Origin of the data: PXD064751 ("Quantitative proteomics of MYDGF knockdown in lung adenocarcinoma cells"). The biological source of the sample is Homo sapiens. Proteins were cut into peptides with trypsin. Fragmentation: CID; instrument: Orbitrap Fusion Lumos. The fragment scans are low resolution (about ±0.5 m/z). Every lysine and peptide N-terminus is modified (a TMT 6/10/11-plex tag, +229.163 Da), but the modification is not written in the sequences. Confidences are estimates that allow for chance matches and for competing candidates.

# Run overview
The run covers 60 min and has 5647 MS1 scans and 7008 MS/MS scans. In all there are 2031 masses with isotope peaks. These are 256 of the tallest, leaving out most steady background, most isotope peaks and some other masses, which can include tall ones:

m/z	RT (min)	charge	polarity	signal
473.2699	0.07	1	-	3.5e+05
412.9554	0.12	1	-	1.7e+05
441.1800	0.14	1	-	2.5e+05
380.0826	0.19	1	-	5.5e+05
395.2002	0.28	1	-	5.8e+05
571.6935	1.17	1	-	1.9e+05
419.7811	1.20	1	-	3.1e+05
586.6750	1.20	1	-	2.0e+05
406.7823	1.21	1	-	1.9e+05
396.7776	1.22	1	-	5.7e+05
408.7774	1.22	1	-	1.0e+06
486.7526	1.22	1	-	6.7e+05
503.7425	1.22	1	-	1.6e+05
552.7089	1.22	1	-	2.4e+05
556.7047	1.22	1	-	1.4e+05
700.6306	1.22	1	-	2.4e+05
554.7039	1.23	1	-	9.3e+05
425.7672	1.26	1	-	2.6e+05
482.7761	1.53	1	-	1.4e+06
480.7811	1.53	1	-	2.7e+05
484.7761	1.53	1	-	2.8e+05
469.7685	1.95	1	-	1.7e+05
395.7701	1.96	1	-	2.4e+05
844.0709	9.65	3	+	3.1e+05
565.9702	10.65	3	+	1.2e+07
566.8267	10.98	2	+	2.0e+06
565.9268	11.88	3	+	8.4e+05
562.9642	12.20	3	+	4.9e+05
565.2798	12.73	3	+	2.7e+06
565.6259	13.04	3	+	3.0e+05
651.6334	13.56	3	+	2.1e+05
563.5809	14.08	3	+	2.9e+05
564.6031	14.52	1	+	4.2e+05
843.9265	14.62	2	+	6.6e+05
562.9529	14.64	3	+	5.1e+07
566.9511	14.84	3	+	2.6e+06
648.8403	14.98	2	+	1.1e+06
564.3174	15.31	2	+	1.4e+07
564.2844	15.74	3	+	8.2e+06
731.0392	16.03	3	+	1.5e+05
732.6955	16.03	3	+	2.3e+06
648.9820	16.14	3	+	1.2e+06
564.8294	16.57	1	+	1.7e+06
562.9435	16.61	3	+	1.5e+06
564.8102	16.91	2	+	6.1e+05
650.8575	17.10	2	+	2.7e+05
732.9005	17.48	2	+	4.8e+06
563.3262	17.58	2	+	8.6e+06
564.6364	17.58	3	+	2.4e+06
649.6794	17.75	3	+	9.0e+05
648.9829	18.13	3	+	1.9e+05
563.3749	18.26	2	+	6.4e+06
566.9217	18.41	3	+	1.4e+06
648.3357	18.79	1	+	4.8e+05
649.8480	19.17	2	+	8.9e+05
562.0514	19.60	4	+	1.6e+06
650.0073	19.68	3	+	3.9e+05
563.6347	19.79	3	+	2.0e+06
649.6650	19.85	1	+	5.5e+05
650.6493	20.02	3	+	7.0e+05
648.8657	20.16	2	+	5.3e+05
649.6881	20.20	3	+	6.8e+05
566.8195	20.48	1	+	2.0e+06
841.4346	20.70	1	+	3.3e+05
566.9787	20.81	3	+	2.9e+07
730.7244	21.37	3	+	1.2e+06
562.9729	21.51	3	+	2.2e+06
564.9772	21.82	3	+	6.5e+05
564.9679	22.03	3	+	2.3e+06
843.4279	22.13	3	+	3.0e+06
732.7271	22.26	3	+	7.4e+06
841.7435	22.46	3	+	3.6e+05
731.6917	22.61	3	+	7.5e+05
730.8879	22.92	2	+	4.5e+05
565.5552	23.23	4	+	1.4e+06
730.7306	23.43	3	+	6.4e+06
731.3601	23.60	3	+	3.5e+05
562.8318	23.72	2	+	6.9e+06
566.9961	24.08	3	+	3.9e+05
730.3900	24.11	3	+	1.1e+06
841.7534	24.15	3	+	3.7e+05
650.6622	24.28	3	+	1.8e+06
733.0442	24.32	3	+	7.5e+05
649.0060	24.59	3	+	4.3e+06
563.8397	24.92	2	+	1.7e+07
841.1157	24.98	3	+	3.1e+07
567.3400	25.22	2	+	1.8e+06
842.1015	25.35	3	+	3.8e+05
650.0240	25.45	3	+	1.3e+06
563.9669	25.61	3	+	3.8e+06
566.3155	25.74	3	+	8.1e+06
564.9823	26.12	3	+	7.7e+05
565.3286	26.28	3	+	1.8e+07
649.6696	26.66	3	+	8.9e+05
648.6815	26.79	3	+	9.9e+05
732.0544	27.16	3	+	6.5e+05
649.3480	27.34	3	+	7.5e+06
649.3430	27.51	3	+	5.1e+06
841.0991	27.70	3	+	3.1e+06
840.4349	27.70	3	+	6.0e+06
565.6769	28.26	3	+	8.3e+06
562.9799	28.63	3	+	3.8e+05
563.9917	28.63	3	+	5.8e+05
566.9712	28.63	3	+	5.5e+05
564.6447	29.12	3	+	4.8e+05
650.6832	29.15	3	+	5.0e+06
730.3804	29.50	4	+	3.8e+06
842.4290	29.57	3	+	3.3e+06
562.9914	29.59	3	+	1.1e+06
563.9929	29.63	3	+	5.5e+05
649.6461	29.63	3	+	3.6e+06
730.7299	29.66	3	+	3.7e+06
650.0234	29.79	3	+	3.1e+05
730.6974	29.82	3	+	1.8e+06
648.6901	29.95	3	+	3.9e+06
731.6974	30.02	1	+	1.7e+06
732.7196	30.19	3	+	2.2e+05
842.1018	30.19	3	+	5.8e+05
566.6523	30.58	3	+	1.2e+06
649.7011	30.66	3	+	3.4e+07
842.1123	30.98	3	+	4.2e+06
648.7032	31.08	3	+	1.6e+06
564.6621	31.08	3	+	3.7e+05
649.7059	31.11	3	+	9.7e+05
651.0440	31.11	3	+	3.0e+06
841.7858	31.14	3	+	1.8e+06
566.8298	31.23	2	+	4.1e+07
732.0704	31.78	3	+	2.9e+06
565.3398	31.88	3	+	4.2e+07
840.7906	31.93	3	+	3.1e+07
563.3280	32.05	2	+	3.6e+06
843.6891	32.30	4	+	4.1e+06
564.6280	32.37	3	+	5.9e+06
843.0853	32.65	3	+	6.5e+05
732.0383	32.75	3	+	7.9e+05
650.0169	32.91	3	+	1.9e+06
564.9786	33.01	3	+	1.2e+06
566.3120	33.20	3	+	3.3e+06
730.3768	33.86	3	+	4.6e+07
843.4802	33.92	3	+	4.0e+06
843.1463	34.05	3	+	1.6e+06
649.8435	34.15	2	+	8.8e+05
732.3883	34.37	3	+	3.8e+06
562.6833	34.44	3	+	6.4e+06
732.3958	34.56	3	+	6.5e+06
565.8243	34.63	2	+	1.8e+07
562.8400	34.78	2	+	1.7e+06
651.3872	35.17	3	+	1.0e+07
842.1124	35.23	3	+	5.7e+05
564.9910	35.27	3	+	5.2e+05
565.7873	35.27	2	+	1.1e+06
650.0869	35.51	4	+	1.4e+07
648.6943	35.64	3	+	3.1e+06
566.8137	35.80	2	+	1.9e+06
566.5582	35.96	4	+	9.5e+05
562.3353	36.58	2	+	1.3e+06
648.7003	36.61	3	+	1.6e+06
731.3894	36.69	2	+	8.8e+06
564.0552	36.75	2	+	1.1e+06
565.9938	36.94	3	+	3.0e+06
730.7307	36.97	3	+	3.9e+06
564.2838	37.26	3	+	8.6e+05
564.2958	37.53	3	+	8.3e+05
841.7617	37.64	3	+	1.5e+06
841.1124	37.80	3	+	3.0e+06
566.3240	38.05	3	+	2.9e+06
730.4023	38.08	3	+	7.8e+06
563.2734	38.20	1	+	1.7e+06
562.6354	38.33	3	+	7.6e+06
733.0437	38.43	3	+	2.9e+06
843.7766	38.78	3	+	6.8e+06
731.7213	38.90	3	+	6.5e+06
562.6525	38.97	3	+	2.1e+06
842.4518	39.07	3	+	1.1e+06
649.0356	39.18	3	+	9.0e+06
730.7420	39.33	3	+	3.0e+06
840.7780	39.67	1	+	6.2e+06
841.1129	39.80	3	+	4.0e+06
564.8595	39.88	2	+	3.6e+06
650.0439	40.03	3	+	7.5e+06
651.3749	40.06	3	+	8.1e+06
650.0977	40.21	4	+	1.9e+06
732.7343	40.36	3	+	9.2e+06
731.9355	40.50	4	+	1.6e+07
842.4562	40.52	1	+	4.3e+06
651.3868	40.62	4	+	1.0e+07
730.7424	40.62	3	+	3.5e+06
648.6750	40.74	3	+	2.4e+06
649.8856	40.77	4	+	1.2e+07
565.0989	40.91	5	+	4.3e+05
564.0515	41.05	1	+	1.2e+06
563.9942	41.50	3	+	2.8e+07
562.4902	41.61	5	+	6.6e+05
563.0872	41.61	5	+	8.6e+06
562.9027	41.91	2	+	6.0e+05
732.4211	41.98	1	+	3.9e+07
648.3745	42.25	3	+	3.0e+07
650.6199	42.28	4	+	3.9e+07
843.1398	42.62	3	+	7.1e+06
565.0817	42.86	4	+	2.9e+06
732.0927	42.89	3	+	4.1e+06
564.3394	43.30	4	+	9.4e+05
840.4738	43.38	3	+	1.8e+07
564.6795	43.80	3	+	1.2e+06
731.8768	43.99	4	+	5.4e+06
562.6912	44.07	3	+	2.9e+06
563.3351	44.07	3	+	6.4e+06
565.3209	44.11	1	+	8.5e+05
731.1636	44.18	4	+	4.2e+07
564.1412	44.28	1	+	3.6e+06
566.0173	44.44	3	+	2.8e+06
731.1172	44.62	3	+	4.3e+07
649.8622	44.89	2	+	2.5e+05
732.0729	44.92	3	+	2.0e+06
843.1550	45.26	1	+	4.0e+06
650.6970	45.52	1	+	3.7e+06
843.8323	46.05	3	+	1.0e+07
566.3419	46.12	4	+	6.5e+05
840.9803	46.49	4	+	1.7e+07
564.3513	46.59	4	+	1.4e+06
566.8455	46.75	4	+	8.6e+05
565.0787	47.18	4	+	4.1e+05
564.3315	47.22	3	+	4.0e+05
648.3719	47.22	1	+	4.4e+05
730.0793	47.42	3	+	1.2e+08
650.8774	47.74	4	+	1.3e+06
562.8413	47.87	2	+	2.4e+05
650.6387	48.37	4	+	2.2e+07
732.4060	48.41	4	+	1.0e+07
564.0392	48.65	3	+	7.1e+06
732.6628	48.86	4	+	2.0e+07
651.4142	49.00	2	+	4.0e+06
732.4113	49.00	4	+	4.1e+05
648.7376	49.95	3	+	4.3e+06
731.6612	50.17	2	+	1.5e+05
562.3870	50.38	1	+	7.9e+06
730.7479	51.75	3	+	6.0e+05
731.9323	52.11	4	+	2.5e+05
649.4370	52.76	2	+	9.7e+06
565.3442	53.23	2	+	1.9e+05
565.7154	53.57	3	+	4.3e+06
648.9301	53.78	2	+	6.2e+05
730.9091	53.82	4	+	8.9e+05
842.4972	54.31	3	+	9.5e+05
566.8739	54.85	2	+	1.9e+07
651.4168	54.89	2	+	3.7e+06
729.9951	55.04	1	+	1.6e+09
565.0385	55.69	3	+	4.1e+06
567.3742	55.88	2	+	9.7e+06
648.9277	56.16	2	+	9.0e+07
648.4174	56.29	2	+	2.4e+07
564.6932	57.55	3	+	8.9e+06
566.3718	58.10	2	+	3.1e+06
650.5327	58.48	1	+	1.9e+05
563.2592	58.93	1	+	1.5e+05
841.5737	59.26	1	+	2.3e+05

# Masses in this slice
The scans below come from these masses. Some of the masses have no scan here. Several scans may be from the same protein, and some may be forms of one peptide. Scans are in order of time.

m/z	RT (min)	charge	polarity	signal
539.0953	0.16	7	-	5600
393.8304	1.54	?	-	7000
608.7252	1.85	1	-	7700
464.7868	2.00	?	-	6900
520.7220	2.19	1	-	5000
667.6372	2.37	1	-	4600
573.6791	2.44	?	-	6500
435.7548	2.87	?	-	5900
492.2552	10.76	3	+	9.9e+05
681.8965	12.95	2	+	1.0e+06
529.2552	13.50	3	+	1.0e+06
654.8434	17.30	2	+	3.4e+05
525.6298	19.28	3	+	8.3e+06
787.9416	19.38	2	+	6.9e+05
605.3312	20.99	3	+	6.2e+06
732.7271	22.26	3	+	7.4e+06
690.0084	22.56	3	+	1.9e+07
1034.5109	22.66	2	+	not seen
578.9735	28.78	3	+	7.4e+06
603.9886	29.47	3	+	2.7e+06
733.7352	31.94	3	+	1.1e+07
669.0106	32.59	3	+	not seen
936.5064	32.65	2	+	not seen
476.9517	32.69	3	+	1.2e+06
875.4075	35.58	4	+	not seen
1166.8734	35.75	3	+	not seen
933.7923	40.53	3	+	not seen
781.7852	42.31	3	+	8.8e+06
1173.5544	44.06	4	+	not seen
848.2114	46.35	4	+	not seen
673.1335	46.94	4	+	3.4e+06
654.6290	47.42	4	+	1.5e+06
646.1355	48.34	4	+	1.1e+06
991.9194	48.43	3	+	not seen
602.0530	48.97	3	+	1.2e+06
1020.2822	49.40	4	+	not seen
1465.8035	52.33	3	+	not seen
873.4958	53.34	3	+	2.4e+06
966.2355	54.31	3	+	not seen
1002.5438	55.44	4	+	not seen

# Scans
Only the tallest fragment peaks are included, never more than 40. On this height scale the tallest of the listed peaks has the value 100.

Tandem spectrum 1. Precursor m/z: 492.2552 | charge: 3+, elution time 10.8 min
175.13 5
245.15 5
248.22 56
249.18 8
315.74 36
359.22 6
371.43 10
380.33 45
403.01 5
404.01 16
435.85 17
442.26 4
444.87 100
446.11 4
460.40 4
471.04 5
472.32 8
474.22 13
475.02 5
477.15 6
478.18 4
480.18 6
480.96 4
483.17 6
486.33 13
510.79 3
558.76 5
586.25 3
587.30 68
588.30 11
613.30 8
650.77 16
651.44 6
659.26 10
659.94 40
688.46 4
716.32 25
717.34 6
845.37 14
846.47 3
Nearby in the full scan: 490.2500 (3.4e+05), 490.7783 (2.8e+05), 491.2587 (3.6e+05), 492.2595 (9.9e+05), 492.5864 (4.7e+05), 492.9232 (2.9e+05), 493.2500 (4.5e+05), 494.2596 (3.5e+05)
Fragment annotation: 175.13 y1, 315.74 y5 2+, 380.33 y6 2+, 444.87 y7 2+, 558.76 y9 2+, 359.22 b1, 472.32 b2, 587.30 b3, 716.32 b4, 845.37 b5, 650.77 b9 2+, 442.26 y3-NH3, 613.30 y5-NH3, 371.43 y6-H2O 2+, 435.85 y7-H2O 2+, 486.33 parent-H2O 3+, 588.30 b3 isotope, 717.34 b4 isotope, 846.47 b5 isotope
Top hit: ELDEEGNQRR
Estimated confidence: confident, 99%

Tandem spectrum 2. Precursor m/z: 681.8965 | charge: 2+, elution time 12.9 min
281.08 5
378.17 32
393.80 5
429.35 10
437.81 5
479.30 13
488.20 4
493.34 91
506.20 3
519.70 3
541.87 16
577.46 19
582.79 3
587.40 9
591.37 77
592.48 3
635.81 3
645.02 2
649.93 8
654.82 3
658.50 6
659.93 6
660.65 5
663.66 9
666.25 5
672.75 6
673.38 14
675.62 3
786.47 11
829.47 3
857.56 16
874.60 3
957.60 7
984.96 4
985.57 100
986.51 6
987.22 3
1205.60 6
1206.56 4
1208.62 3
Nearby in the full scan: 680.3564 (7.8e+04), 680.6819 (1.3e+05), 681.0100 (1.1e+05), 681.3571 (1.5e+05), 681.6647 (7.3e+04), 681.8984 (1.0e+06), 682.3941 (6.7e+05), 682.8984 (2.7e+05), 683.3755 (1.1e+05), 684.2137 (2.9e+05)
Fragment annotation: 281.08 y2, 378.17 y3, 506.20 y4, 587.40 b1, 658.50 b2, 786.47 b3, 857.56 b4, 429.35 b4 2+, 985.57 b5, 493.34 b5 2+, 541.87 b6 2+, 591.37 b7 2+, 488.20 y4-H2O, 829.47 a4, 957.60 a5, 986.51 b5 isotope
Top hit: KAQAQPVM(+31.99)
Estimated confidence: probable, 90%

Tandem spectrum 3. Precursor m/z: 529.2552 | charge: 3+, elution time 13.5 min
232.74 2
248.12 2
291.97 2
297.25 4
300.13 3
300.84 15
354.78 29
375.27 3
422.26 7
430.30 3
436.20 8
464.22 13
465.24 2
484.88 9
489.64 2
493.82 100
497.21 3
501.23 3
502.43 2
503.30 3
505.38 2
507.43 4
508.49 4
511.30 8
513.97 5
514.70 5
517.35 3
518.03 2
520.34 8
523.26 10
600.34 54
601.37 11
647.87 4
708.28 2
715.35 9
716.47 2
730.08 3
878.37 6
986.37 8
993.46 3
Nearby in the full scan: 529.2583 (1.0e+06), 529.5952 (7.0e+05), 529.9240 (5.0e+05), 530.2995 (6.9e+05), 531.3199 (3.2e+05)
Fragment annotation: 375.27 y3, 503.30 y4, 600.34 y5, 300.84 y5 2+, 715.35 y6, 878.37 y7, 993.46 y8, 497.21 y8 2+, 464.22 b2, 232.74 b2 2+, 297.25 b3 2+, 708.28 b4, 354.78 b4 2+, 986.37 b6, 493.82 b6 2+, 484.88 b6-H2O 2+, 436.20 a2 or b5 2+, 523.26 parent-H2O 3+, 465.24 b2 isotope, 601.37 y5 isotope, 716.47 y6 isotope
Top hit: D(-18.01)HEDYDPQTVR
Estimated confidence: likely, 80%
Not ruled out: DHE(-18.01)DYDPQTVR [unlikely, 10%]
Same sequence; the site is what is uncertain.

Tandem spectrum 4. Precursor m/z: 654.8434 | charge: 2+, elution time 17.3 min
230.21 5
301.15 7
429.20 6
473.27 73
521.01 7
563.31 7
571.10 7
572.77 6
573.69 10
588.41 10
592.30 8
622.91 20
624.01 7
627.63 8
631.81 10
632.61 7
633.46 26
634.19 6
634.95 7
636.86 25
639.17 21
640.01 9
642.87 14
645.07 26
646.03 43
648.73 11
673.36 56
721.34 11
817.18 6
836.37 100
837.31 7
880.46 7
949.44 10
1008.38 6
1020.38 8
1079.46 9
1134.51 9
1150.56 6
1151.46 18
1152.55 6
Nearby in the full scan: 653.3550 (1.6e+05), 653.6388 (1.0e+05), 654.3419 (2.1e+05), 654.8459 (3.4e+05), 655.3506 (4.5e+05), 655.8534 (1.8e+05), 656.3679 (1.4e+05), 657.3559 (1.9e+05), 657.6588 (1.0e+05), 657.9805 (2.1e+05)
Fragment annotation: 473.27 y4, 588.41 y5, 880.46 y7, 1008.38 y8, 301.15 b1, 429.20 b2, 592.30 b3, 721.34 b4, 836.37 b5, 949.44 b6, 1020.38 b7, 1134.51 b8, 646.03 parent-H2O 2+, 837.31 b5 isotope
Top hit: AQYEDIANR
Estimated confidence: confident, 99%

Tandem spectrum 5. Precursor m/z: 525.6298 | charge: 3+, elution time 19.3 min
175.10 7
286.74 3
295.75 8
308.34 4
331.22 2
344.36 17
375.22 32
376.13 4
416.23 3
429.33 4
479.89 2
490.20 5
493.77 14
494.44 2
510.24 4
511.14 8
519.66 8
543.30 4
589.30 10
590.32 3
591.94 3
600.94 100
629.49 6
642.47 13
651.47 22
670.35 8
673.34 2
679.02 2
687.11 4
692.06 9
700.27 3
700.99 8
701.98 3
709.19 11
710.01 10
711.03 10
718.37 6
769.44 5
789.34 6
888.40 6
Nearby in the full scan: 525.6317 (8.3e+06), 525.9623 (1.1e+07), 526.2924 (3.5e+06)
Fragment annotation: 175.10 y1, 375.22 y3, 490.20 y4, 589.30 y5, 718.37 y6, 789.34 y7, 888.40 y8, 416.23 b2, 286.74 b3 2+, 344.36 b4 2+, 429.33 b6 2+, 493.77 b7 2+, 543.30 b8 2+, 600.94 b9 2+, 651.47 b10 2+, 700.99 b11 2+, 700.27 y6-H2O, 670.35 b4-NH3, 769.44 b5-NH3, 642.47 b10-H2O 2+, 692.06 b11-H2O 2+, 519.66 parent-H2O 3+, 376.13 y3 isotope, 590.32 y5 isotope
Top hit: SVRDVAEVDTVR
Estimated confidence: confident, 99%

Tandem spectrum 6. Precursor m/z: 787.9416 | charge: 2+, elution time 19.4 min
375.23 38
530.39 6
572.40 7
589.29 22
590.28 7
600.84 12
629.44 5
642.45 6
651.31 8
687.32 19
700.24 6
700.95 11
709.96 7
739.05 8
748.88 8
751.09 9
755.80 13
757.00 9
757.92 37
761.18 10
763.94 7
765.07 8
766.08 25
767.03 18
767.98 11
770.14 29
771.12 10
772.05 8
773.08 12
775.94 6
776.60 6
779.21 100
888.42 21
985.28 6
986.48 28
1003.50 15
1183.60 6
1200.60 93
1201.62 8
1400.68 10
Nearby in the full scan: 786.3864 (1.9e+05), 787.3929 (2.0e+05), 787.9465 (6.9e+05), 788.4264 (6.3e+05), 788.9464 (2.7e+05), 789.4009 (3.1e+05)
Same neutral mass as scan 5, in a different charge state and at about the same time. Recurring here: that scan's b9 2+, b10 2+, b11 2+, y3, y5 and y8.
Fragment annotation: 375.23 y3, 589.29 y5, 888.42 y8, 1003.50 y9, 572.40 b3, 687.32 b4, 986.48 b7, 1200.60 b9, 600.84 b9 2+, 651.31 b10 2+, 1400.68 b11, 700.95 b11 2+, 700.24 y6-H2O, 1183.60 b9-NH3, 642.45 b10-H2O 2+, 779.21 parent-H2O 2+, 590.28 y5 isotope, 1201.62 b9 isotope
Top hit: SVRDVAEVDTVR
Estimated confidence: confident, 99%

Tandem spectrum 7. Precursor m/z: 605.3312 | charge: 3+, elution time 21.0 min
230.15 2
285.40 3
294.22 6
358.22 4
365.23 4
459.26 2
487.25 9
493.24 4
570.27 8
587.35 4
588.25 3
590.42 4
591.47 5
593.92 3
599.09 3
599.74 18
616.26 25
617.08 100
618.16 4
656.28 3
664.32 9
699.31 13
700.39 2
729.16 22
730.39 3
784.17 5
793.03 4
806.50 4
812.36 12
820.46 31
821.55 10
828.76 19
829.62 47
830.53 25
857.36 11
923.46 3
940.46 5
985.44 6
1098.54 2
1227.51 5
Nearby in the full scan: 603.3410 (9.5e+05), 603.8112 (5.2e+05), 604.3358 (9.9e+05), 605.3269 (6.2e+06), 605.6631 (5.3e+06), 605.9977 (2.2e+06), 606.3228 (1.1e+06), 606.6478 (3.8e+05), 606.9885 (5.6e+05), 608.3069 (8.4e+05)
Fragment annotation: 230.15 y3 2+, 587.35 y4, 294.22 y4 2+, 829.62 y6, 664.32 y10 2+, 358.22 b1, 487.25 b2, 616.26 b3, 857.36 b5, 985.44 b6, 493.24 b6 2+, 1098.54 b7, 1227.51 b8, 820.46 b11 2+, 570.27 y4-NH3, 699.31 y5-NH3, 940.46 y7-NH3, 729.16 y11 2+ or b4, 812.36 y6-NH3 or b11-NH3 2+, 700.39 y5-NH3 isotope, 830.53 y6 isotope
Top hit: QEELQQLEQQRR
Estimated confidence: confident, 99%

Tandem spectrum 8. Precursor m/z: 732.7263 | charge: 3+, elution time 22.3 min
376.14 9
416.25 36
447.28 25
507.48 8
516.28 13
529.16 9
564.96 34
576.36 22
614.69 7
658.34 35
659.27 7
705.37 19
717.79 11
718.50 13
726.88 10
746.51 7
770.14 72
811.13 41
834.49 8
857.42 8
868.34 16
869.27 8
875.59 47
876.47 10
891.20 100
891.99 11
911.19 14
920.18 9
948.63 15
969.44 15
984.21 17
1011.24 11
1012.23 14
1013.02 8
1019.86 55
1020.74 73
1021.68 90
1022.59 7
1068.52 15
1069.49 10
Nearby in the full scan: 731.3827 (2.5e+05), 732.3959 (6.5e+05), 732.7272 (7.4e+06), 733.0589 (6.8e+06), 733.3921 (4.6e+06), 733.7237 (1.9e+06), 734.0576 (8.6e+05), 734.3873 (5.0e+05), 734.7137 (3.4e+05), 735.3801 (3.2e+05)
Fragment annotation: 376.14 y1, 447.28 y2, 576.36 y3, 705.37 y4, 868.34 y5, 969.44 y6, 1068.52 y7, 770.14 y11 2+, 834.49 y12 2+, 891.20 y13 2+, 948.63 y14 2+, 416.25 b2, 529.16 b3, 658.34 b4, 857.42 b6, 507.48 b7 2+, 564.96 b8 2+, 614.69 b9 2+, 746.51 b11 2+, 811.13 b12 2+, 875.59 b13 2+, 911.19 b14 2+, 726.88 parent-H2O 3+, 659.27 b4 isotope, 869.27 y5 isotope, 1069.49 y7 isotope
Top hit: ADLEAQRDVTYEEAK
Estimated confidence: confident, 99%

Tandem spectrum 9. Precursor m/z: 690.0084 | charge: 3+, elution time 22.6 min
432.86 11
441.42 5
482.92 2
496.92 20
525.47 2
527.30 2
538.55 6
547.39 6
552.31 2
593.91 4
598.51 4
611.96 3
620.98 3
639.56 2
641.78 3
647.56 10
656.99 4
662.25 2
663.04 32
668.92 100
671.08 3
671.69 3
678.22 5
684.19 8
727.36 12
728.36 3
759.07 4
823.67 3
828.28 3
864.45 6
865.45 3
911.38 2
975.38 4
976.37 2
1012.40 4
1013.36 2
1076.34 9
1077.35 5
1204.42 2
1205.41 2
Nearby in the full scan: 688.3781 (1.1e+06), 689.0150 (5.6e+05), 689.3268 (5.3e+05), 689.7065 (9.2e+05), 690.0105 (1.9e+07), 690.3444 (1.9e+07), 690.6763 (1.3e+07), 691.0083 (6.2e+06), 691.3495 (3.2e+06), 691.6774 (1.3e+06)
Fragment annotation: 828.28 y6, 975.38 y7, 1076.34 y8, 1204.42 y9, 527.30 b3, 598.51 b4, 727.36 b5, 864.45 b6, 432.86 b6 2+, 496.92 b7 2+, 547.39 b8 2+, 620.98 b9 2+, 759.07 b11 2+, 662.25 y10-H2O 2+, 684.19 parent-H2O 3+, 728.36 b5 isotope, 865.45 b6 isotope, 976.37 y7 isotope, 1077.35 y8 isotope, 1205.41 y9 isotope
Top hit: ALIAEHQTFM(+15.99)EEM(+15.99)TR
Estimated confidence: confident, 99%

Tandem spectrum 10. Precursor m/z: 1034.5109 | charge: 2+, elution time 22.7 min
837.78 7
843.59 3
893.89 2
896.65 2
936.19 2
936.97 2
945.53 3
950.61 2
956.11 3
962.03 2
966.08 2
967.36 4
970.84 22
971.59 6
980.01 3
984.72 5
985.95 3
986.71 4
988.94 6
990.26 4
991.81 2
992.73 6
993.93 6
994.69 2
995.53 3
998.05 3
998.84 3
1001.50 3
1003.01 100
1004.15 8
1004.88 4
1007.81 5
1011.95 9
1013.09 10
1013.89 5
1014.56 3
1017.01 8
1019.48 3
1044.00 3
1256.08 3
Fragment annotation: no ion series assigned
Top hit: ALIAEHQTFM(+15.99)EEM(+15.99)TR
Estimated confidence: possible, 60%

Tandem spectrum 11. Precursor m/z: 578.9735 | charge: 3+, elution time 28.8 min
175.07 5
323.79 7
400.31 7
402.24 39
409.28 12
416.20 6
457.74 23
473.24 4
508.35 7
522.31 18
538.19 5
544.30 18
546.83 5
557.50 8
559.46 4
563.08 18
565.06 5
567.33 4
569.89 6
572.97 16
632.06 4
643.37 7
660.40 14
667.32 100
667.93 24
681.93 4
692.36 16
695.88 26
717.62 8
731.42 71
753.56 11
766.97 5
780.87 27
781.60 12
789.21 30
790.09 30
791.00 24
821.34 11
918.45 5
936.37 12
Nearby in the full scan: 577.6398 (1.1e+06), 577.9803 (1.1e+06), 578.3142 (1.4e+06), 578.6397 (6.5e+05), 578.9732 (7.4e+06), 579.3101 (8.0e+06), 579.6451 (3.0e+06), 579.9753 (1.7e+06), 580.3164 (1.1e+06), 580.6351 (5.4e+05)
Fragment annotation: 175.07 y1, 416.20 y4, 692.36 y6, 821.34 y7, 936.37 y8, 546.83 y9 2+, 632.06 y11 2+, 667.32 y12 2+, 402.24 b2, 473.24 b3, 544.30 b4, 643.37 b5, 400.31 b6 2+, 457.74 b7 2+, 522.31 b8 2+, 660.40 b10 2+, 695.88 b11 2+, 731.42 b12 2+, 780.87 b13 2+, 918.45 y8-H2O, 569.89 b9-H2O 2+, 572.97 parent-H2O 3+
Top hit: GDAAVRDELM(+31.99)AAVR
Estimated confidence: probable, 90%

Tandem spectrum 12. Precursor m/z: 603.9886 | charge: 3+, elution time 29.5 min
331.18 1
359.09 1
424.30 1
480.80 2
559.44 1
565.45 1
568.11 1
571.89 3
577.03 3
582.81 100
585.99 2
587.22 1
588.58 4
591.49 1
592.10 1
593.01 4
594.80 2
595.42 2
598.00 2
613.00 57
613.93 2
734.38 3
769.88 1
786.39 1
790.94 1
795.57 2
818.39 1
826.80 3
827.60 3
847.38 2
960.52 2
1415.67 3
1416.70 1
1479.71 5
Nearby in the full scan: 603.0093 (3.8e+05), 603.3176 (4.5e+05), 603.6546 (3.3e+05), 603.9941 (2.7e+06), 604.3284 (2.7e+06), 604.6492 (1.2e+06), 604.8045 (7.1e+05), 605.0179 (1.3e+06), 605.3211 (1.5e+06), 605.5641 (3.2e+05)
Fragment annotation: 734.38 b4, 960.52 b6, 1479.71 b11, 598.00 parent-H2O 3+
Top hit: EFNNLLVM(+15.99)GTDRR
Estimated confidence: probable, 90%

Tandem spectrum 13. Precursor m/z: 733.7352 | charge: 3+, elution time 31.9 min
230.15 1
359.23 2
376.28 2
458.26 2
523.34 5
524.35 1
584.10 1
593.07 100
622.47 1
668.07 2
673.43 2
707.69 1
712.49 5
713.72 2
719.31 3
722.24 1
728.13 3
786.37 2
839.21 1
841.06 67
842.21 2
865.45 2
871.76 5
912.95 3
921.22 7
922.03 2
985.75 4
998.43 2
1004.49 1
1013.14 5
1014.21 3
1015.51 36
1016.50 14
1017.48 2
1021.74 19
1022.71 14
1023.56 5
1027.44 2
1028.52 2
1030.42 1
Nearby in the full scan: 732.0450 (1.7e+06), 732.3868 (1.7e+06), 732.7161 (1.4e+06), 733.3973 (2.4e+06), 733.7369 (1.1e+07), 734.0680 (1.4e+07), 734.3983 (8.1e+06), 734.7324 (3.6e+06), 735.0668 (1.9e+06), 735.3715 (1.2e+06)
Fragment annotation: 376.28 y1, 523.34 y2, 865.45 y5, 1021.74 y6, 593.07 y7 2+, 921.22 y13 2+, 359.23 b1, 458.26 b2, 673.43 b4, 786.37 b5, 1015.51 b7, 524.35 y2 isotope, 1016.50 b7 isotope, 1022.71 y6 isotope
Top hit: EVTNLNDYRENVFK
Estimated confidence: confident, 99%

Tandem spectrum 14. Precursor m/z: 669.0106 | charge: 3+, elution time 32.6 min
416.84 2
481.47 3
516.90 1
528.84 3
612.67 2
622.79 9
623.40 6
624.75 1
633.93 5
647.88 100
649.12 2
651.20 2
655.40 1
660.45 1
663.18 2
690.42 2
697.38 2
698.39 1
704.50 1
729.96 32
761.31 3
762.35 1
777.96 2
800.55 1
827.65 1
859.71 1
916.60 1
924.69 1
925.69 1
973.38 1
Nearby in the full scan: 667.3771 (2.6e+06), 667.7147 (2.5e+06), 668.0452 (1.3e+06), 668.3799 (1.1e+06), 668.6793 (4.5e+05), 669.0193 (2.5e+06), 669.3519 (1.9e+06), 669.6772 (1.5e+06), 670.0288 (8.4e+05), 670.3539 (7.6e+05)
Fragment annotation: 761.31 y5, 481.47 b6 2+, 622.79 b9 2+, 762.35 y5 isotope
Top hit: GLRFEEAPDYM(+15.99)YLR
Estimated confidence: probable, 90%

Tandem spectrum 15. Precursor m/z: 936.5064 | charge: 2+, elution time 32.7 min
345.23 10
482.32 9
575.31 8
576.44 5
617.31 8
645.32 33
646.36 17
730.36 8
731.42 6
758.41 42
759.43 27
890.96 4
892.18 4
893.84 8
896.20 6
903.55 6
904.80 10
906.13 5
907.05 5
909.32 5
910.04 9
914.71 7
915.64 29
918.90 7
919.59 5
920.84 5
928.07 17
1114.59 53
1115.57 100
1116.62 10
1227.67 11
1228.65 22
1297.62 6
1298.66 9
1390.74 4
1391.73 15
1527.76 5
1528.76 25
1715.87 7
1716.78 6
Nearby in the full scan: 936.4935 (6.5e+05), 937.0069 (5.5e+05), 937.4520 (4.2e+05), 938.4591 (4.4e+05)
Fragment annotation: 575.31 y5, 903.55 y8, 1114.59 y10, 1227.67 y11, 1390.74 y12, 1527.76 y13, 345.23 b1, 482.32 b2, 645.32 b3, 758.41 b4, 1297.62 b9, 617.31 a3, 730.36 a4, 646.36 b3 isotope
Top hit: DHYIPNTLNPVFGR
Estimated confidence: probable, 90%

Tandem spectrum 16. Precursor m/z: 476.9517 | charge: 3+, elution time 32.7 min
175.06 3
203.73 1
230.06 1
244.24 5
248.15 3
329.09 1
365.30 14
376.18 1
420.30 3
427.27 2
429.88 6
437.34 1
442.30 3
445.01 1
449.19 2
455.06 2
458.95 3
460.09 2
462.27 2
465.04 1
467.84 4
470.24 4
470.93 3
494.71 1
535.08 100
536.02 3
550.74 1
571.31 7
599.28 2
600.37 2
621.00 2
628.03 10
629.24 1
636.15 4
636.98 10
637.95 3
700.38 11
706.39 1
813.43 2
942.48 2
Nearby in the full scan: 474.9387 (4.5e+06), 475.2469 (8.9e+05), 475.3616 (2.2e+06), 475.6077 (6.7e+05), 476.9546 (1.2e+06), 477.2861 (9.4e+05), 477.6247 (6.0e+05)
Fragment annotation: 175.06 y1, 244.24 y4 2+, 365.30 y6 2+, 429.88 y7 2+, 442.30 b2, 571.31 b3, 700.38 b4, 813.43 b5, 942.48 b6, 628.03 b9 2+, 470.24 y4-NH3, 470.93 parent-H2O 3+
Top hit: VLEELEGVRR
Estimated confidence: confident, 99%

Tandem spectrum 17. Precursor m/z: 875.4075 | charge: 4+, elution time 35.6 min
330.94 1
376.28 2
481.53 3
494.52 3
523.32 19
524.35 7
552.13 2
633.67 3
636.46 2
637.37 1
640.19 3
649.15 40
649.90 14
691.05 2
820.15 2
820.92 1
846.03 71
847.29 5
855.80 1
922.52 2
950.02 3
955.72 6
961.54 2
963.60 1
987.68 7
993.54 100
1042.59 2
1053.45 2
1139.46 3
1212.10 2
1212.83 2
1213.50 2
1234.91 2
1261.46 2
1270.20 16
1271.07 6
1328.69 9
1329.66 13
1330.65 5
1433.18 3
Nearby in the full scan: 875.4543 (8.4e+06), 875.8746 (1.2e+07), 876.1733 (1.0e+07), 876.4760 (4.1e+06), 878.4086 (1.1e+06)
Fragment annotation: 376.28 y1, 523.32 y2, 636.46 y3, 481.53 y6 2+, 524.35 y2 isotope
Top hit: TRYDSGQDLDEEGM(+15.99)NM(+15.99)GDFDPNNIFK
Estimated confidence: probable, 90%

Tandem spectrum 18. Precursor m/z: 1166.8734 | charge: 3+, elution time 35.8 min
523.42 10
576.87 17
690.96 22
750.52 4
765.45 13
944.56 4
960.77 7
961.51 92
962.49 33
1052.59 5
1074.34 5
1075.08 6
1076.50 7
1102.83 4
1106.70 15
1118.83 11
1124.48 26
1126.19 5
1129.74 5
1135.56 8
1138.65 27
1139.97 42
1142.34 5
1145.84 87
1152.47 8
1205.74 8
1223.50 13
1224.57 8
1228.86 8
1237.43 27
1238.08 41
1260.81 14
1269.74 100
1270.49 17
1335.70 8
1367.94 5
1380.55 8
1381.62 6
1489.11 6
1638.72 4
Fragment annotation: 523.42 y2, 750.52 y4, 961.51 y6, 1076.50 y7, 1223.50 y8, 1367.94 y22 2+, 765.45 b4, 1152.47 b8, 576.87 b8 2+, 1380.55 b10, 690.96 b10 2+, 1052.59 b16 2+, 1138.65 b18 2+, 1269.74 b20 2+, 1489.11 b24 2+, 944.56 y6-NH3, 1205.74 y8-H2O, 1135.56 b8-NH3, 1124.48 a8, 1260.81 b20-H2O 2+ or b20-NH3 2+, 962.49 y6 isotope, 1224.57 y8 isotope, 1381.62 b10 isotope
Top hit: TRYDSGQDLDEEGM(+15.99)NM(+15.99)GDFDPNNIFK
Estimated confidence: probable, 90%

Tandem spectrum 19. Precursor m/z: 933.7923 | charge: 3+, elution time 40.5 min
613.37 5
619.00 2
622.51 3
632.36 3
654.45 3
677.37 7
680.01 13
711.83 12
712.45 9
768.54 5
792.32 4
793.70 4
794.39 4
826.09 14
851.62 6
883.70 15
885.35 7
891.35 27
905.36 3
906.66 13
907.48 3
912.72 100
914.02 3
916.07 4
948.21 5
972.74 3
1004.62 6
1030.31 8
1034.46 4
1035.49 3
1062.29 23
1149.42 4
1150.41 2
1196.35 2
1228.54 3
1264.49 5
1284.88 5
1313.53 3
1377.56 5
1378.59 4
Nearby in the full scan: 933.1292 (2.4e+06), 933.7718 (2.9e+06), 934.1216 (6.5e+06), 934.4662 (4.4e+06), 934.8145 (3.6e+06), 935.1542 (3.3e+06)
Fragment annotation: 677.37 y7, 792.32 y8, 905.36 y9, 1034.46 y10, 1264.49 y12, 1377.56 y13, 654.45 b9 2+, 711.83 b10 2+, 768.54 b11 2+, 826.09 b12 2+, 883.70 b13 2+, 1004.62 b15 2+, 1062.29 b16 2+, 891.35 b5-NH3, 1035.49 y10 isotope, 1378.59 y13 isotope
Top hit: VREM(+15.99)FSQLADLDDELDGM(+15.99)GAIGR
Estimated confidence: confident, 99%

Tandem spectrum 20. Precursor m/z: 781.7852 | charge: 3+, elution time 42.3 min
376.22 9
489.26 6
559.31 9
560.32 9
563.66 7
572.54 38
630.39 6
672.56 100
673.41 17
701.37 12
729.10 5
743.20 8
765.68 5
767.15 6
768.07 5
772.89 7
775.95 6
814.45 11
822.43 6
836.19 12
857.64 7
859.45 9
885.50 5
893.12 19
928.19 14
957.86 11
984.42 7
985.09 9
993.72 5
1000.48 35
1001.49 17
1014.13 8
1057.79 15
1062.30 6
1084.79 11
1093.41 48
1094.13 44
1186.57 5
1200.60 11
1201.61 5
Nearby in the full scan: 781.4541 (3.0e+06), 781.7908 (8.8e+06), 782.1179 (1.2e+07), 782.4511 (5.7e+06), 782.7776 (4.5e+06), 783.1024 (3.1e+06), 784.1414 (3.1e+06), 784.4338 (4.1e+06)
Fragment annotation: 376.22 y1, 489.26 y2, 560.32 y3, 673.41 y4, 859.45 y6, 572.54 y8 2+, 672.56 y10 2+, 822.43 y13 2+, 857.64 y14 2+, 893.12 y15 2+, 957.86 y16 2+, 1014.13 y17 2+, 559.31 b3, 630.39 b4, 701.37 b5, 814.45 b6, 885.50 b7, 1000.48 b8, 1200.60 b10, 743.20 b12 2+, 836.19 b14 2+, 928.19 b16 2+, 984.42 b17 2+, 775.95 parent-H2O 3+, 1001.49 b8 isotope, 1201.61 b10 isotope
Top hit: SLEAAIADAEQRGELAIK
Estimated confidence: confident, 99%

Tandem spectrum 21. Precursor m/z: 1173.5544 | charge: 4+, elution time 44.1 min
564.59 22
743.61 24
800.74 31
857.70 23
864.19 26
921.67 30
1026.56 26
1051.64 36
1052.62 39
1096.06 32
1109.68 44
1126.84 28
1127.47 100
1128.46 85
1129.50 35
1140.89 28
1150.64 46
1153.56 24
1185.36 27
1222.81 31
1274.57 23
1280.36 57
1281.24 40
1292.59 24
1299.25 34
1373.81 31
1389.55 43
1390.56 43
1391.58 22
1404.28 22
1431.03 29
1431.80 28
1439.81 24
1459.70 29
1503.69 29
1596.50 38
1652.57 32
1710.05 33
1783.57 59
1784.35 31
Fragment annotation: no ion series assigned
Top hit: none found

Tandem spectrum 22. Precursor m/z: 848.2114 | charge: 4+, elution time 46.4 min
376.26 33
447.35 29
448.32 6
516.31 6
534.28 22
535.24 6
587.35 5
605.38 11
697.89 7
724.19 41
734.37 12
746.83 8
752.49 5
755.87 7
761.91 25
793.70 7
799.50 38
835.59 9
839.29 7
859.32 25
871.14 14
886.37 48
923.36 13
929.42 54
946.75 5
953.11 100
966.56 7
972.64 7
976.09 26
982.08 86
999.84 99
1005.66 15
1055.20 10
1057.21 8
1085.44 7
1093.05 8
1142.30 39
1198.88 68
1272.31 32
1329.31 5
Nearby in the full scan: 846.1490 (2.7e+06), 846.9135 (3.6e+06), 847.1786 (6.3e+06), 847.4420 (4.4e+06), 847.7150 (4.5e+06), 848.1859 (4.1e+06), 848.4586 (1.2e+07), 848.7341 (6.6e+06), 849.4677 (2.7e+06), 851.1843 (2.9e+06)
Fragment annotation: 376.26 y1, 447.35 y2, 534.28 y3, 605.38 y4, 734.37 y5, 966.56 b6, 697.89 b8 2+, 761.91 b9 2+, 835.59 b10 2+, 871.14 b11 2+, 999.84 b13 2+, 1057.21 b14 2+, 1085.44 b15 2+, 1142.30 b16 2+, 1198.88 b17 2+, 1272.31 b18 2+, 516.31 y3-H2O, 587.35 y4-H2O, 448.32 y2 isotope, 535.24 y3 isotope
Top hit: DVTYEEAKQFAEENGLLFLEASAK
Estimated confidence: confident, 99%

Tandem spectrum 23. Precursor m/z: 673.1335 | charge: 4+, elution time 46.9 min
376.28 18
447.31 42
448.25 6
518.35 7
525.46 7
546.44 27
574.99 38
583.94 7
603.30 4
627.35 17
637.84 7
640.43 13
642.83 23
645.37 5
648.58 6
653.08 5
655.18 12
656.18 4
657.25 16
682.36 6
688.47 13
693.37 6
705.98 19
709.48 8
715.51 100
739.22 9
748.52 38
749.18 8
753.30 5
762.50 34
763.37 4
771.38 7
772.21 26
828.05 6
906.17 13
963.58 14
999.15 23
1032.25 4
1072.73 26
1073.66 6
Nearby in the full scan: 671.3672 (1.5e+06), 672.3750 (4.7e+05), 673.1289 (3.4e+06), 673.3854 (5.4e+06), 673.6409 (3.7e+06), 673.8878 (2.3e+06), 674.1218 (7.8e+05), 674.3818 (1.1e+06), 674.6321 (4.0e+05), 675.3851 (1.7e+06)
Fragment annotation: 376.28 y1, 447.31 y2, 546.44 y3, 693.37 y4, 518.35 y7 2+, 574.99 y8 2+, 648.58 y9 2+, 705.98 y10 2+, 762.50 y11 2+, 1032.25 y16 2+, 688.47 y16 3+, 627.35 b4, 640.43 b10 2+, 771.38 b12 2+, 828.05 b13 2+, 906.17 b14 2+, 963.58 b15 2+, 999.15 b16 2+, 1072.73 b17 2+ or y17-H2O 2+, 448.25 y2 isotope
Top hit: GQLVPLETVLDM(+15.99)LRDAM(+15.99)VAK
Estimated confidence: confident, 99%

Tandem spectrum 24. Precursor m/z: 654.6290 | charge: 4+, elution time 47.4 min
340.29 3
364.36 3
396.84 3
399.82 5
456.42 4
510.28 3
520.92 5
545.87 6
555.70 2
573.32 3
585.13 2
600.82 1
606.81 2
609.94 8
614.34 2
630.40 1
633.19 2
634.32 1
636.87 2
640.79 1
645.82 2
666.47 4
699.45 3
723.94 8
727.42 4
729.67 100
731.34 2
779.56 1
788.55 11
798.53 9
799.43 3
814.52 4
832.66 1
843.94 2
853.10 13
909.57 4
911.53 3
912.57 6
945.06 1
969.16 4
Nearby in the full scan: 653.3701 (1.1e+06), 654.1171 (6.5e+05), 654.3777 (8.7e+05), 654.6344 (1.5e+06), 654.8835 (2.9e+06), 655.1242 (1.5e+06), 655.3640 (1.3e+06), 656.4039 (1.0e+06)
Fragment annotation: 340.29 y3 2+, 396.84 y4 2+, 510.28 y6 2+, 545.87 y7 2+, 609.94 y8 2+, 666.47 y9 2+, 788.55 y11 2+, 853.10 y12 2+, 909.57 y13 2+, 729.67 y17 3+, 614.34 b4, 727.42 b5, 798.53 b6, 911.53 b7, 912.57 b15 2+, 969.16 b16 2+, 799.43 b6 isotope
Top hit: EAALLALEEDIQANLIM(+15.99)KR
Estimated confidence: confident, 99%

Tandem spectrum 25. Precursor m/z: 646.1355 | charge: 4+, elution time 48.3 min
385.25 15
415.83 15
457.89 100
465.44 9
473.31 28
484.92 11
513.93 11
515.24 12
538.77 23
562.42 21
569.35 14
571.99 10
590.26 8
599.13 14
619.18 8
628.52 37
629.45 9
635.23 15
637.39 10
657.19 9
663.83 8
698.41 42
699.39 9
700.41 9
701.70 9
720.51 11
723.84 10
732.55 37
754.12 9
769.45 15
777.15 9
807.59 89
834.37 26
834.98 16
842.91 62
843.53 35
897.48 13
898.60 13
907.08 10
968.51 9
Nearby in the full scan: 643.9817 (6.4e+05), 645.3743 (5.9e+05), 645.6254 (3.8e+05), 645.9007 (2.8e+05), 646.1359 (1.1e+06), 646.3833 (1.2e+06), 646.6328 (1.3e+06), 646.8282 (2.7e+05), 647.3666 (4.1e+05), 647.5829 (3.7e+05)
Fragment annotation: 457.89 y6 2+, 571.99 y8 2+, 628.52 y9 2+, 807.59 y13 2+, 538.77 y13 3+, 842.91 y14 2+, 907.08 y15 2+, 569.35 b3, 698.41 b4, 769.45 b5, 897.48 b6, 968.51 b7, 590.26 b10 2+, 663.83 b11 2+, 720.51 b12 2+, 777.15 b13 2+, 700.41 y4-H2O, 515.24 y12 3+ or y7 2+, 699.39 b4 isotope
Top hit: LLLEAQAAT(-18.01)GFLLDPVKGER
Estimated confidence: probable, 85%

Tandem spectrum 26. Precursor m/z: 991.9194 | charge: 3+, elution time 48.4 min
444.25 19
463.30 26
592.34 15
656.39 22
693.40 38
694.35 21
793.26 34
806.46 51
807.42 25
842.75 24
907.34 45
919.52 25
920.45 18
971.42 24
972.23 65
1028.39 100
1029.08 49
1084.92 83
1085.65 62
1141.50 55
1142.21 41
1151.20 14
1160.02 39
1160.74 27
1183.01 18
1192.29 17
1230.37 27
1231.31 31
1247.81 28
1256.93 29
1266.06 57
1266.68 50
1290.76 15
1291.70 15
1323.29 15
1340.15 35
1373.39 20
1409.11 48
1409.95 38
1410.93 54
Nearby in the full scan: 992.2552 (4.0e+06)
Fragment annotation: 463.30 y2, 592.34 y3, 693.40 y4, 806.46 y5, 919.52 y6, 1290.76 y9, 1160.02 y16 2+, 1266.06 y18 2+, 444.25 b2, 656.39 b4, 793.26 b10 2+, 842.75 b11 2+, 907.34 b12 2+, 971.42 b13 2+, 1028.39 b14 2+, 1084.92 b15 2+, 1141.50 b16 2+, 694.35 y4 isotope, 807.42 y5 isotope, 920.45 y6 isotope, 1291.70 y9 isotope
Top hit: TLPDEVLTKEVEELILTESK
Estimated confidence: confident, 99%

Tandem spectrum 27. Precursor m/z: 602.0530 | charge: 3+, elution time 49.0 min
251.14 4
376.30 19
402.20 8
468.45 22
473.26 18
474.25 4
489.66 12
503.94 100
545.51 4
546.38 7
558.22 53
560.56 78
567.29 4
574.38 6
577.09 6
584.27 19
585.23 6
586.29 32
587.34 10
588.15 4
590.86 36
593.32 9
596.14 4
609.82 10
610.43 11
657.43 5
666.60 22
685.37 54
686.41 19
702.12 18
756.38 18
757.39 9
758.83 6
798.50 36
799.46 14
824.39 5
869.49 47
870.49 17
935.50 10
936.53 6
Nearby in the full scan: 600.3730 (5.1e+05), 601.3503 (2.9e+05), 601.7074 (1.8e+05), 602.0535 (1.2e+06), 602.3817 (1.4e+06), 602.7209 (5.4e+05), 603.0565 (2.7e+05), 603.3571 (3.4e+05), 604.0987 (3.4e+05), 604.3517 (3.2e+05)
Fragment annotation: 402.20 y4, 473.26 y5, 586.29 y6, 685.37 y7, 798.50 y8, 935.50 y9, 468.45 y9 2+, 574.38 y11 2+, 756.38 b6, 869.49 b7, 503.94 b8 2+, 560.56 b9 2+, 609.82 b10 2+, 666.60 b11 2+, 702.12 b12 2+, 558.22 b14 3+, 596.14 parent-H2O 3+, 474.25 y5 isotope, 587.34 y6 isotope, 686.41 y7 isotope, 757.39 b6 isotope, 799.46 y8 isotope, 870.49 b7 isotope, 936.53 y9 isotope
Top hit: ILGGSVLHLVLALRGG
Estimated confidence: confident, 99%

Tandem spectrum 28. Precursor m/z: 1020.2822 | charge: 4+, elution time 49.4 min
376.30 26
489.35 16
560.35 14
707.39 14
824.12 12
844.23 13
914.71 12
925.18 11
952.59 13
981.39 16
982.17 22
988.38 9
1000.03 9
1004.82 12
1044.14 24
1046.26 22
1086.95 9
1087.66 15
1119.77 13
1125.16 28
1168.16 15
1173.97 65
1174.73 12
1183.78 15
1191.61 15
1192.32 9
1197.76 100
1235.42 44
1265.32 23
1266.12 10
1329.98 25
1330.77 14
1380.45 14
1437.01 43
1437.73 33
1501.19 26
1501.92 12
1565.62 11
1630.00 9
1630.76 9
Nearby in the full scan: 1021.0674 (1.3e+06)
Fragment annotation: 376.30 y1, 489.35 y2, 560.35 y3, 707.39 y4, 925.18 y19 3+, 1119.77 b15 2+, 1183.78 b16 2+, 1265.32 b17 2+, 1329.98 b18 2+, 1380.45 b19 2+, 1437.01 b20 2+, 1501.19 b21 2+, 1565.62 b22 2+, 1630.00 b23 2+
Top hit: QVLDNLTM(+31.99)EKSDLEMQYETLQEELM(+15.99)ALK
Estimated confidence: possible, 45%
Not ruled out: QVLDNLTMEKSDLEM(+31.99)QYETLQEELM(+15.99)ALK [unlikely, 30%]; QVLDNLTM(+15.99)EKSDLEM(+31.99)QYETLQEELMALK [unlikely, 5%]
Same sequence; the site is what is uncertain.

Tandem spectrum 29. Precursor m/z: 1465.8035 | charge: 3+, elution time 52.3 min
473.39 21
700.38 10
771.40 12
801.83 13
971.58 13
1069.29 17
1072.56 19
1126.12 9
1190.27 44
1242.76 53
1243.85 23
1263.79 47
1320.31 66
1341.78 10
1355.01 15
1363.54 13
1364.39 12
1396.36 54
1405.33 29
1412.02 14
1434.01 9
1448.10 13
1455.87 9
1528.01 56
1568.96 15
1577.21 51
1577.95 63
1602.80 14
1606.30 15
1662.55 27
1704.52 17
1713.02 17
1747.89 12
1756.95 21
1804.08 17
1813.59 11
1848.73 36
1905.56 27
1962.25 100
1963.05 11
Fragment annotation: 473.39 y2, 700.38 y4, 771.40 y5, 971.58 y7, 1072.56 y8, 1242.76 y10, 1341.78 y11, 1455.87 y12, 1568.96 y13, 1756.95 y15, 1602.80 b11, 801.83 b11 2+, 1069.29 b15 2+, 1190.27 b17 2+, 1263.79 b18 2+, 1320.31 b19 2+, 1363.54 b20 2+, 1528.01 b23 2+, 1577.21 b24 2+, 1606.30 b25 2+, 1662.55 b26 2+, 1713.02 b27 2+, 1848.73 b30 2+, 1905.56 b31 2+, 1962.25 b32 2+, 1405.33 b21-H2O 2+, 1804.08 b29-H2O 2+, 1747.89 b28-NH3 2+ or b28-H2O 2+, 1243.85 y10 isotope
Top hit: SNEGKLEGLTDEFEELEFLSTINVGLTSIANLPK
Estimated confidence: confident, 99%

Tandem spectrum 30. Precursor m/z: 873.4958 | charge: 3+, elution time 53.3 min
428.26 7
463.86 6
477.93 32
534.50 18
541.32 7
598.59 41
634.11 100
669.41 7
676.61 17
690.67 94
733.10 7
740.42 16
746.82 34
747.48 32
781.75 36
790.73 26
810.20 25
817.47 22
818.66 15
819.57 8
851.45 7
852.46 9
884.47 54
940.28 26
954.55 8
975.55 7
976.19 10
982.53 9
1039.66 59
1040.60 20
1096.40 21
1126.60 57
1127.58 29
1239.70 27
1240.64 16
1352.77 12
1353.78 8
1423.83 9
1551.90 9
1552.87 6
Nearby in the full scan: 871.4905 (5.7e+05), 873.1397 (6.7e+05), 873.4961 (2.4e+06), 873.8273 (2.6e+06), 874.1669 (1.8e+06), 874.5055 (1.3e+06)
Fragment annotation: 428.26 y4, 541.32 y5, 669.41 y6, 740.42 y7, 982.53 y9, 1126.60 y11, 1239.70 y12, 1352.77 y13, 1423.83 y14, 1551.90 y15, 817.47 b6, 954.55 b7, 477.93 b7 2+, 534.50 b8 2+, 598.59 b9 2+, 634.11 b10 2+, 690.67 b11 2+, 746.82 b12 2+, 790.73 b13 2+, 940.28 b16 2+, 975.55 b17 2+, 1096.40 b19 2+, 851.45 y8-H2O, 852.46 y8-NH3, 781.75 b13-H2O 2+, 810.20 b14-H2O 2+, 1039.66 y10 or b18 2+, 818.66 b6 isotope, 1127.58 y11 isotope, 1240.64 y12 isotope, 1353.78 y13 isotope, 1552.87 y15 isotope
Top hit: FGAQLAHIQALISGIEAQLGD(-18.01)VR
Estimated confidence: probable, 85%

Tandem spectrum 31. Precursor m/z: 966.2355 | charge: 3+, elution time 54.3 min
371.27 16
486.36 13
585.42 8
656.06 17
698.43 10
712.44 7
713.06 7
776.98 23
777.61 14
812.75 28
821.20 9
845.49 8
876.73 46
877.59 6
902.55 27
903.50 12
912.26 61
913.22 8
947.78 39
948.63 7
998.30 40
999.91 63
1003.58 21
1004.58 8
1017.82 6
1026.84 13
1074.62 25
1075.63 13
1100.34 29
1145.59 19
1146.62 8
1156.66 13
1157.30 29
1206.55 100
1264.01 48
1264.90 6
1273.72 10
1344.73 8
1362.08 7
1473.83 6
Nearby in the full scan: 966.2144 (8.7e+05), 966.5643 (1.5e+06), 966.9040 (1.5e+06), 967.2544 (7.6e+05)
Fragment annotation: 371.27 y3, 486.36 y4, 585.42 y5, 698.43 y6, 845.49 y7, 902.55 y8, 1003.58 y9, 1074.62 y10, 1145.59 y11, 1273.72 y12, 1344.73 y13, 1473.83 y14, 656.06 b11 2+, 776.98 b13 2+, 812.75 b14 2+, 876.73 b15 2+, 912.26 b16 2+, 947.78 b17 2+, 998.30 b18 2+, 1026.84 b19 2+, 1100.34 b20 2+, 1156.66 b21 2+, 1206.55 b22 2+, 1264.01 b23 2+, 1362.08 b25 2+, 1017.82 b19-H2O 2+, 903.50 y8 isotope, 1004.58 y9 isotope, 1075.63 y10 isotope, 1146.62 y11 isotope
Top hit: GLLRATTAALLLEAQAATGFLVDPVR
Estimated confidence: confident, 99%

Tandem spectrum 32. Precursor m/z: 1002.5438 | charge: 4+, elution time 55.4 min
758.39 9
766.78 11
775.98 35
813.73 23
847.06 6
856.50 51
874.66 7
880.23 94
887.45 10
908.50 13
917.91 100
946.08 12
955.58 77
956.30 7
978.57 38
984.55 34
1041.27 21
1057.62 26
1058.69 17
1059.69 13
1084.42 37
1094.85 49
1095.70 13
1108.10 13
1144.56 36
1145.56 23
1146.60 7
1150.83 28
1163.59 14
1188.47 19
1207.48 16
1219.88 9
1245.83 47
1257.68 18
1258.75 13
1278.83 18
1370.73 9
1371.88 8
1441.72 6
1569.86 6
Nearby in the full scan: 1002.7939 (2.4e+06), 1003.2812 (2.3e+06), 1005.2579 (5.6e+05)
Fragment annotation: 758.39 y7, 887.45 y8, 1057.62 y10, 1144.56 y11, 1257.68 y12, 1370.73 y13, 1441.72 y14, 1569.86 y15, 946.08 y18 2+, 874.66 b14 2+, 1094.85 b19 2+, 1163.59 b20 2+, 775.98 b20 3+, 1219.88 b21 2+, 813.73 b21 3+, 856.50 b22 3+, 880.23 b23 3+, 917.91 b24 3+, 984.55 b26 3+, 1041.27 b28 3+, 955.58 y27 3+ or b25 3+, 1058.69 y10 isotope, 1145.56 y11 isotope, 1258.75 y12 isotope, 1371.88 y13 isotope
Top hit: AALEDTLAETEARFGAQLAHIQALISGIEAQLGDVR
Estimated confidence: probable, 90%

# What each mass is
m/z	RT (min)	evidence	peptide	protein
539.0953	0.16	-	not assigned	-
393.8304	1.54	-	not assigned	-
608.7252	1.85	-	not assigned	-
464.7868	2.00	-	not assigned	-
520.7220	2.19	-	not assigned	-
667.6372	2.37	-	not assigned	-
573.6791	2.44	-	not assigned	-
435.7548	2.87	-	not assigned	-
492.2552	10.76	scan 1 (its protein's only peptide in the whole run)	ELDEEGNQRR	ROCK1 (rests on one peptide)
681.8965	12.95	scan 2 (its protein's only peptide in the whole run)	KAQAQPVM(+31.99)	ATP5PB (rests on one peptide)
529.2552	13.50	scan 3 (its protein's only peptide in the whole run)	D(-18.01)HEDYDPQTVR (site uncertain)	USP9X (or a close relative) (rests on one peptide)
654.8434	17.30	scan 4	AQYEDIANR	KRT8 (or a close relative)
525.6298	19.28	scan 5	SVRDVAEVDTVR	PLEC
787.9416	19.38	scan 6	SVRDVAEVDTVR	PLEC
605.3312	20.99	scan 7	QEELQQLEQQRR	PLEC
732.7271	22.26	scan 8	ADLEAQRDVTYEEAK	RAB14
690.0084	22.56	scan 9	ALIAEHQTFM(+15.99)EEM(+15.99)TR	MACF1 (or a close relative)
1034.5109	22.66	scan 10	ALIAEHQTFM(+15.99)EEM(+15.99)TR (uncertain)	MACF1 (or a close relative), if the peptide is right
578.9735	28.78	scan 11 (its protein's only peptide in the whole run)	GDAAVRDELM(+31.99)AAVR	PSMD6 (rests on one peptide)
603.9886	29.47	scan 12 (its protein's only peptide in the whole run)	EFNNLLVM(+15.99)GTDRR	PPFIA1 (rests on one peptide)
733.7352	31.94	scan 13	EVTNLNDYRENVFK	ANP32A
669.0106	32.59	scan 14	GLRFEEAPDYM(+15.99)YLR	CSNK1A1
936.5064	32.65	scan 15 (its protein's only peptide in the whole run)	DHYIPNTLNPVFGR	MYOF (rests on one peptide)
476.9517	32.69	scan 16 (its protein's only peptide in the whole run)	VLEELEGVRR	PI4KA (rests on one peptide)
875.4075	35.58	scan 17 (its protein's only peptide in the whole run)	TRYDSGQDLDEEGM(+15.99)NM(+15.99)GDFDPNNIFK	DNAJC7 (rests on one peptide)
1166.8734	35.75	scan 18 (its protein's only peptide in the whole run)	TRYDSGQDLDEEGM(+15.99)NM(+15.99)GDFDPNNIFK	DNAJC7 (rests on one peptide)
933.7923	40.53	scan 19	VREM(+15.99)FSQLADLDDELDGM(+15.99)GAIGR	MACF1
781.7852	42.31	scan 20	SLEAAIADAEQRGELAIK	KRT8 (or a close relative)
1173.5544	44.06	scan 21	not assigned	-
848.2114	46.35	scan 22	DVTYEEAKQFAEENGLLFLEASAK	RAB14
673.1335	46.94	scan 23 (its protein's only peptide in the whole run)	GQLVPLETVLDM(+15.99)LRDAM(+15.99)VAK	AK1 (rests on one peptide)
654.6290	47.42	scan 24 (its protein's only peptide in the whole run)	EAALLALEEDIQANLIM(+15.99)KR	AFG2A (rests on one peptide)
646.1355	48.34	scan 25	LLLEAQAAT(-18.01)GFLLDPVKGER	PLEC
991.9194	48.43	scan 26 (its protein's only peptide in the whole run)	TLPDEVLTKEVEELILTESK	API5 (rests on one peptide)
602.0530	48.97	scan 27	ILGGSVLHLVLALRGG	NEDD8
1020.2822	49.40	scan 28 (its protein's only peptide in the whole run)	QVLDNLTM(+31.99)EKSDLEMQYETLQEELM(+15.99)ALK (only a guess)	KRT9 (or a close relative), if the peptide is right (rests on one peptide)
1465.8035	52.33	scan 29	SNEGKLEGLTDEFEELEFLSTINVGLTSIANLPK	ANP32A
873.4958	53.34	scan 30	FGAQLAHIQALISGIEAQLGD(-18.01)VR	KRT19 (or a close relative)
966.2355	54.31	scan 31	GLLRATTAALLLEAQAATGFLVDPVR	PLEC
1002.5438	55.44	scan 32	AALEDTLAETEARFGAQLAHIQALISGIEAQLGDVR	KRT19 (or a close relative)

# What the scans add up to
- Scans 4 and 20: 2 peptides of Keratin, type II cytoskeletal 8 (KRT8, P05787). These scans cover residues 265-273 and 330-347 of its 483 residues. 1 of the peptides could also come from a close relative.
- Scans 5, 6, 7, 25 and 31: 4 peptides of Plectin (PLEC, Q15149). These scans cover residues 2707-2718, 3143-3154, 3515-3540 and 3859-3878 of its 4684 residues.
- Scans 8 and 22: 2 peptides of Ras-related protein Rab-14 (RAB14, P61106). These scans cover residues 126-156 of its 215 residues.
- Scans 9 and 19: 2 peptides of Microtubule-actin cross-linking factor 1, isoforms 1/2/3/4/5 (MACF1, Q9UPN3). These scans cover residues 5133-5155 and 6918-6932 of its 7388 residues. 1 of the peptides could also come from a close relative. Scan 10 may belong here too.
- Scans 13 and 29: 2 peptides of Acidic leucine-rich nuclear phosphoprotein 32 family member A (ANP32A, P39687). These scans cover residues 29-62 and 124-137 of its 249 residues.
- Scans 30 and 32: 2 peptides of Keratin, type I cytoskeletal 19 (KRT19, P08727). These scans cover residues 318-353 of its 400 residues.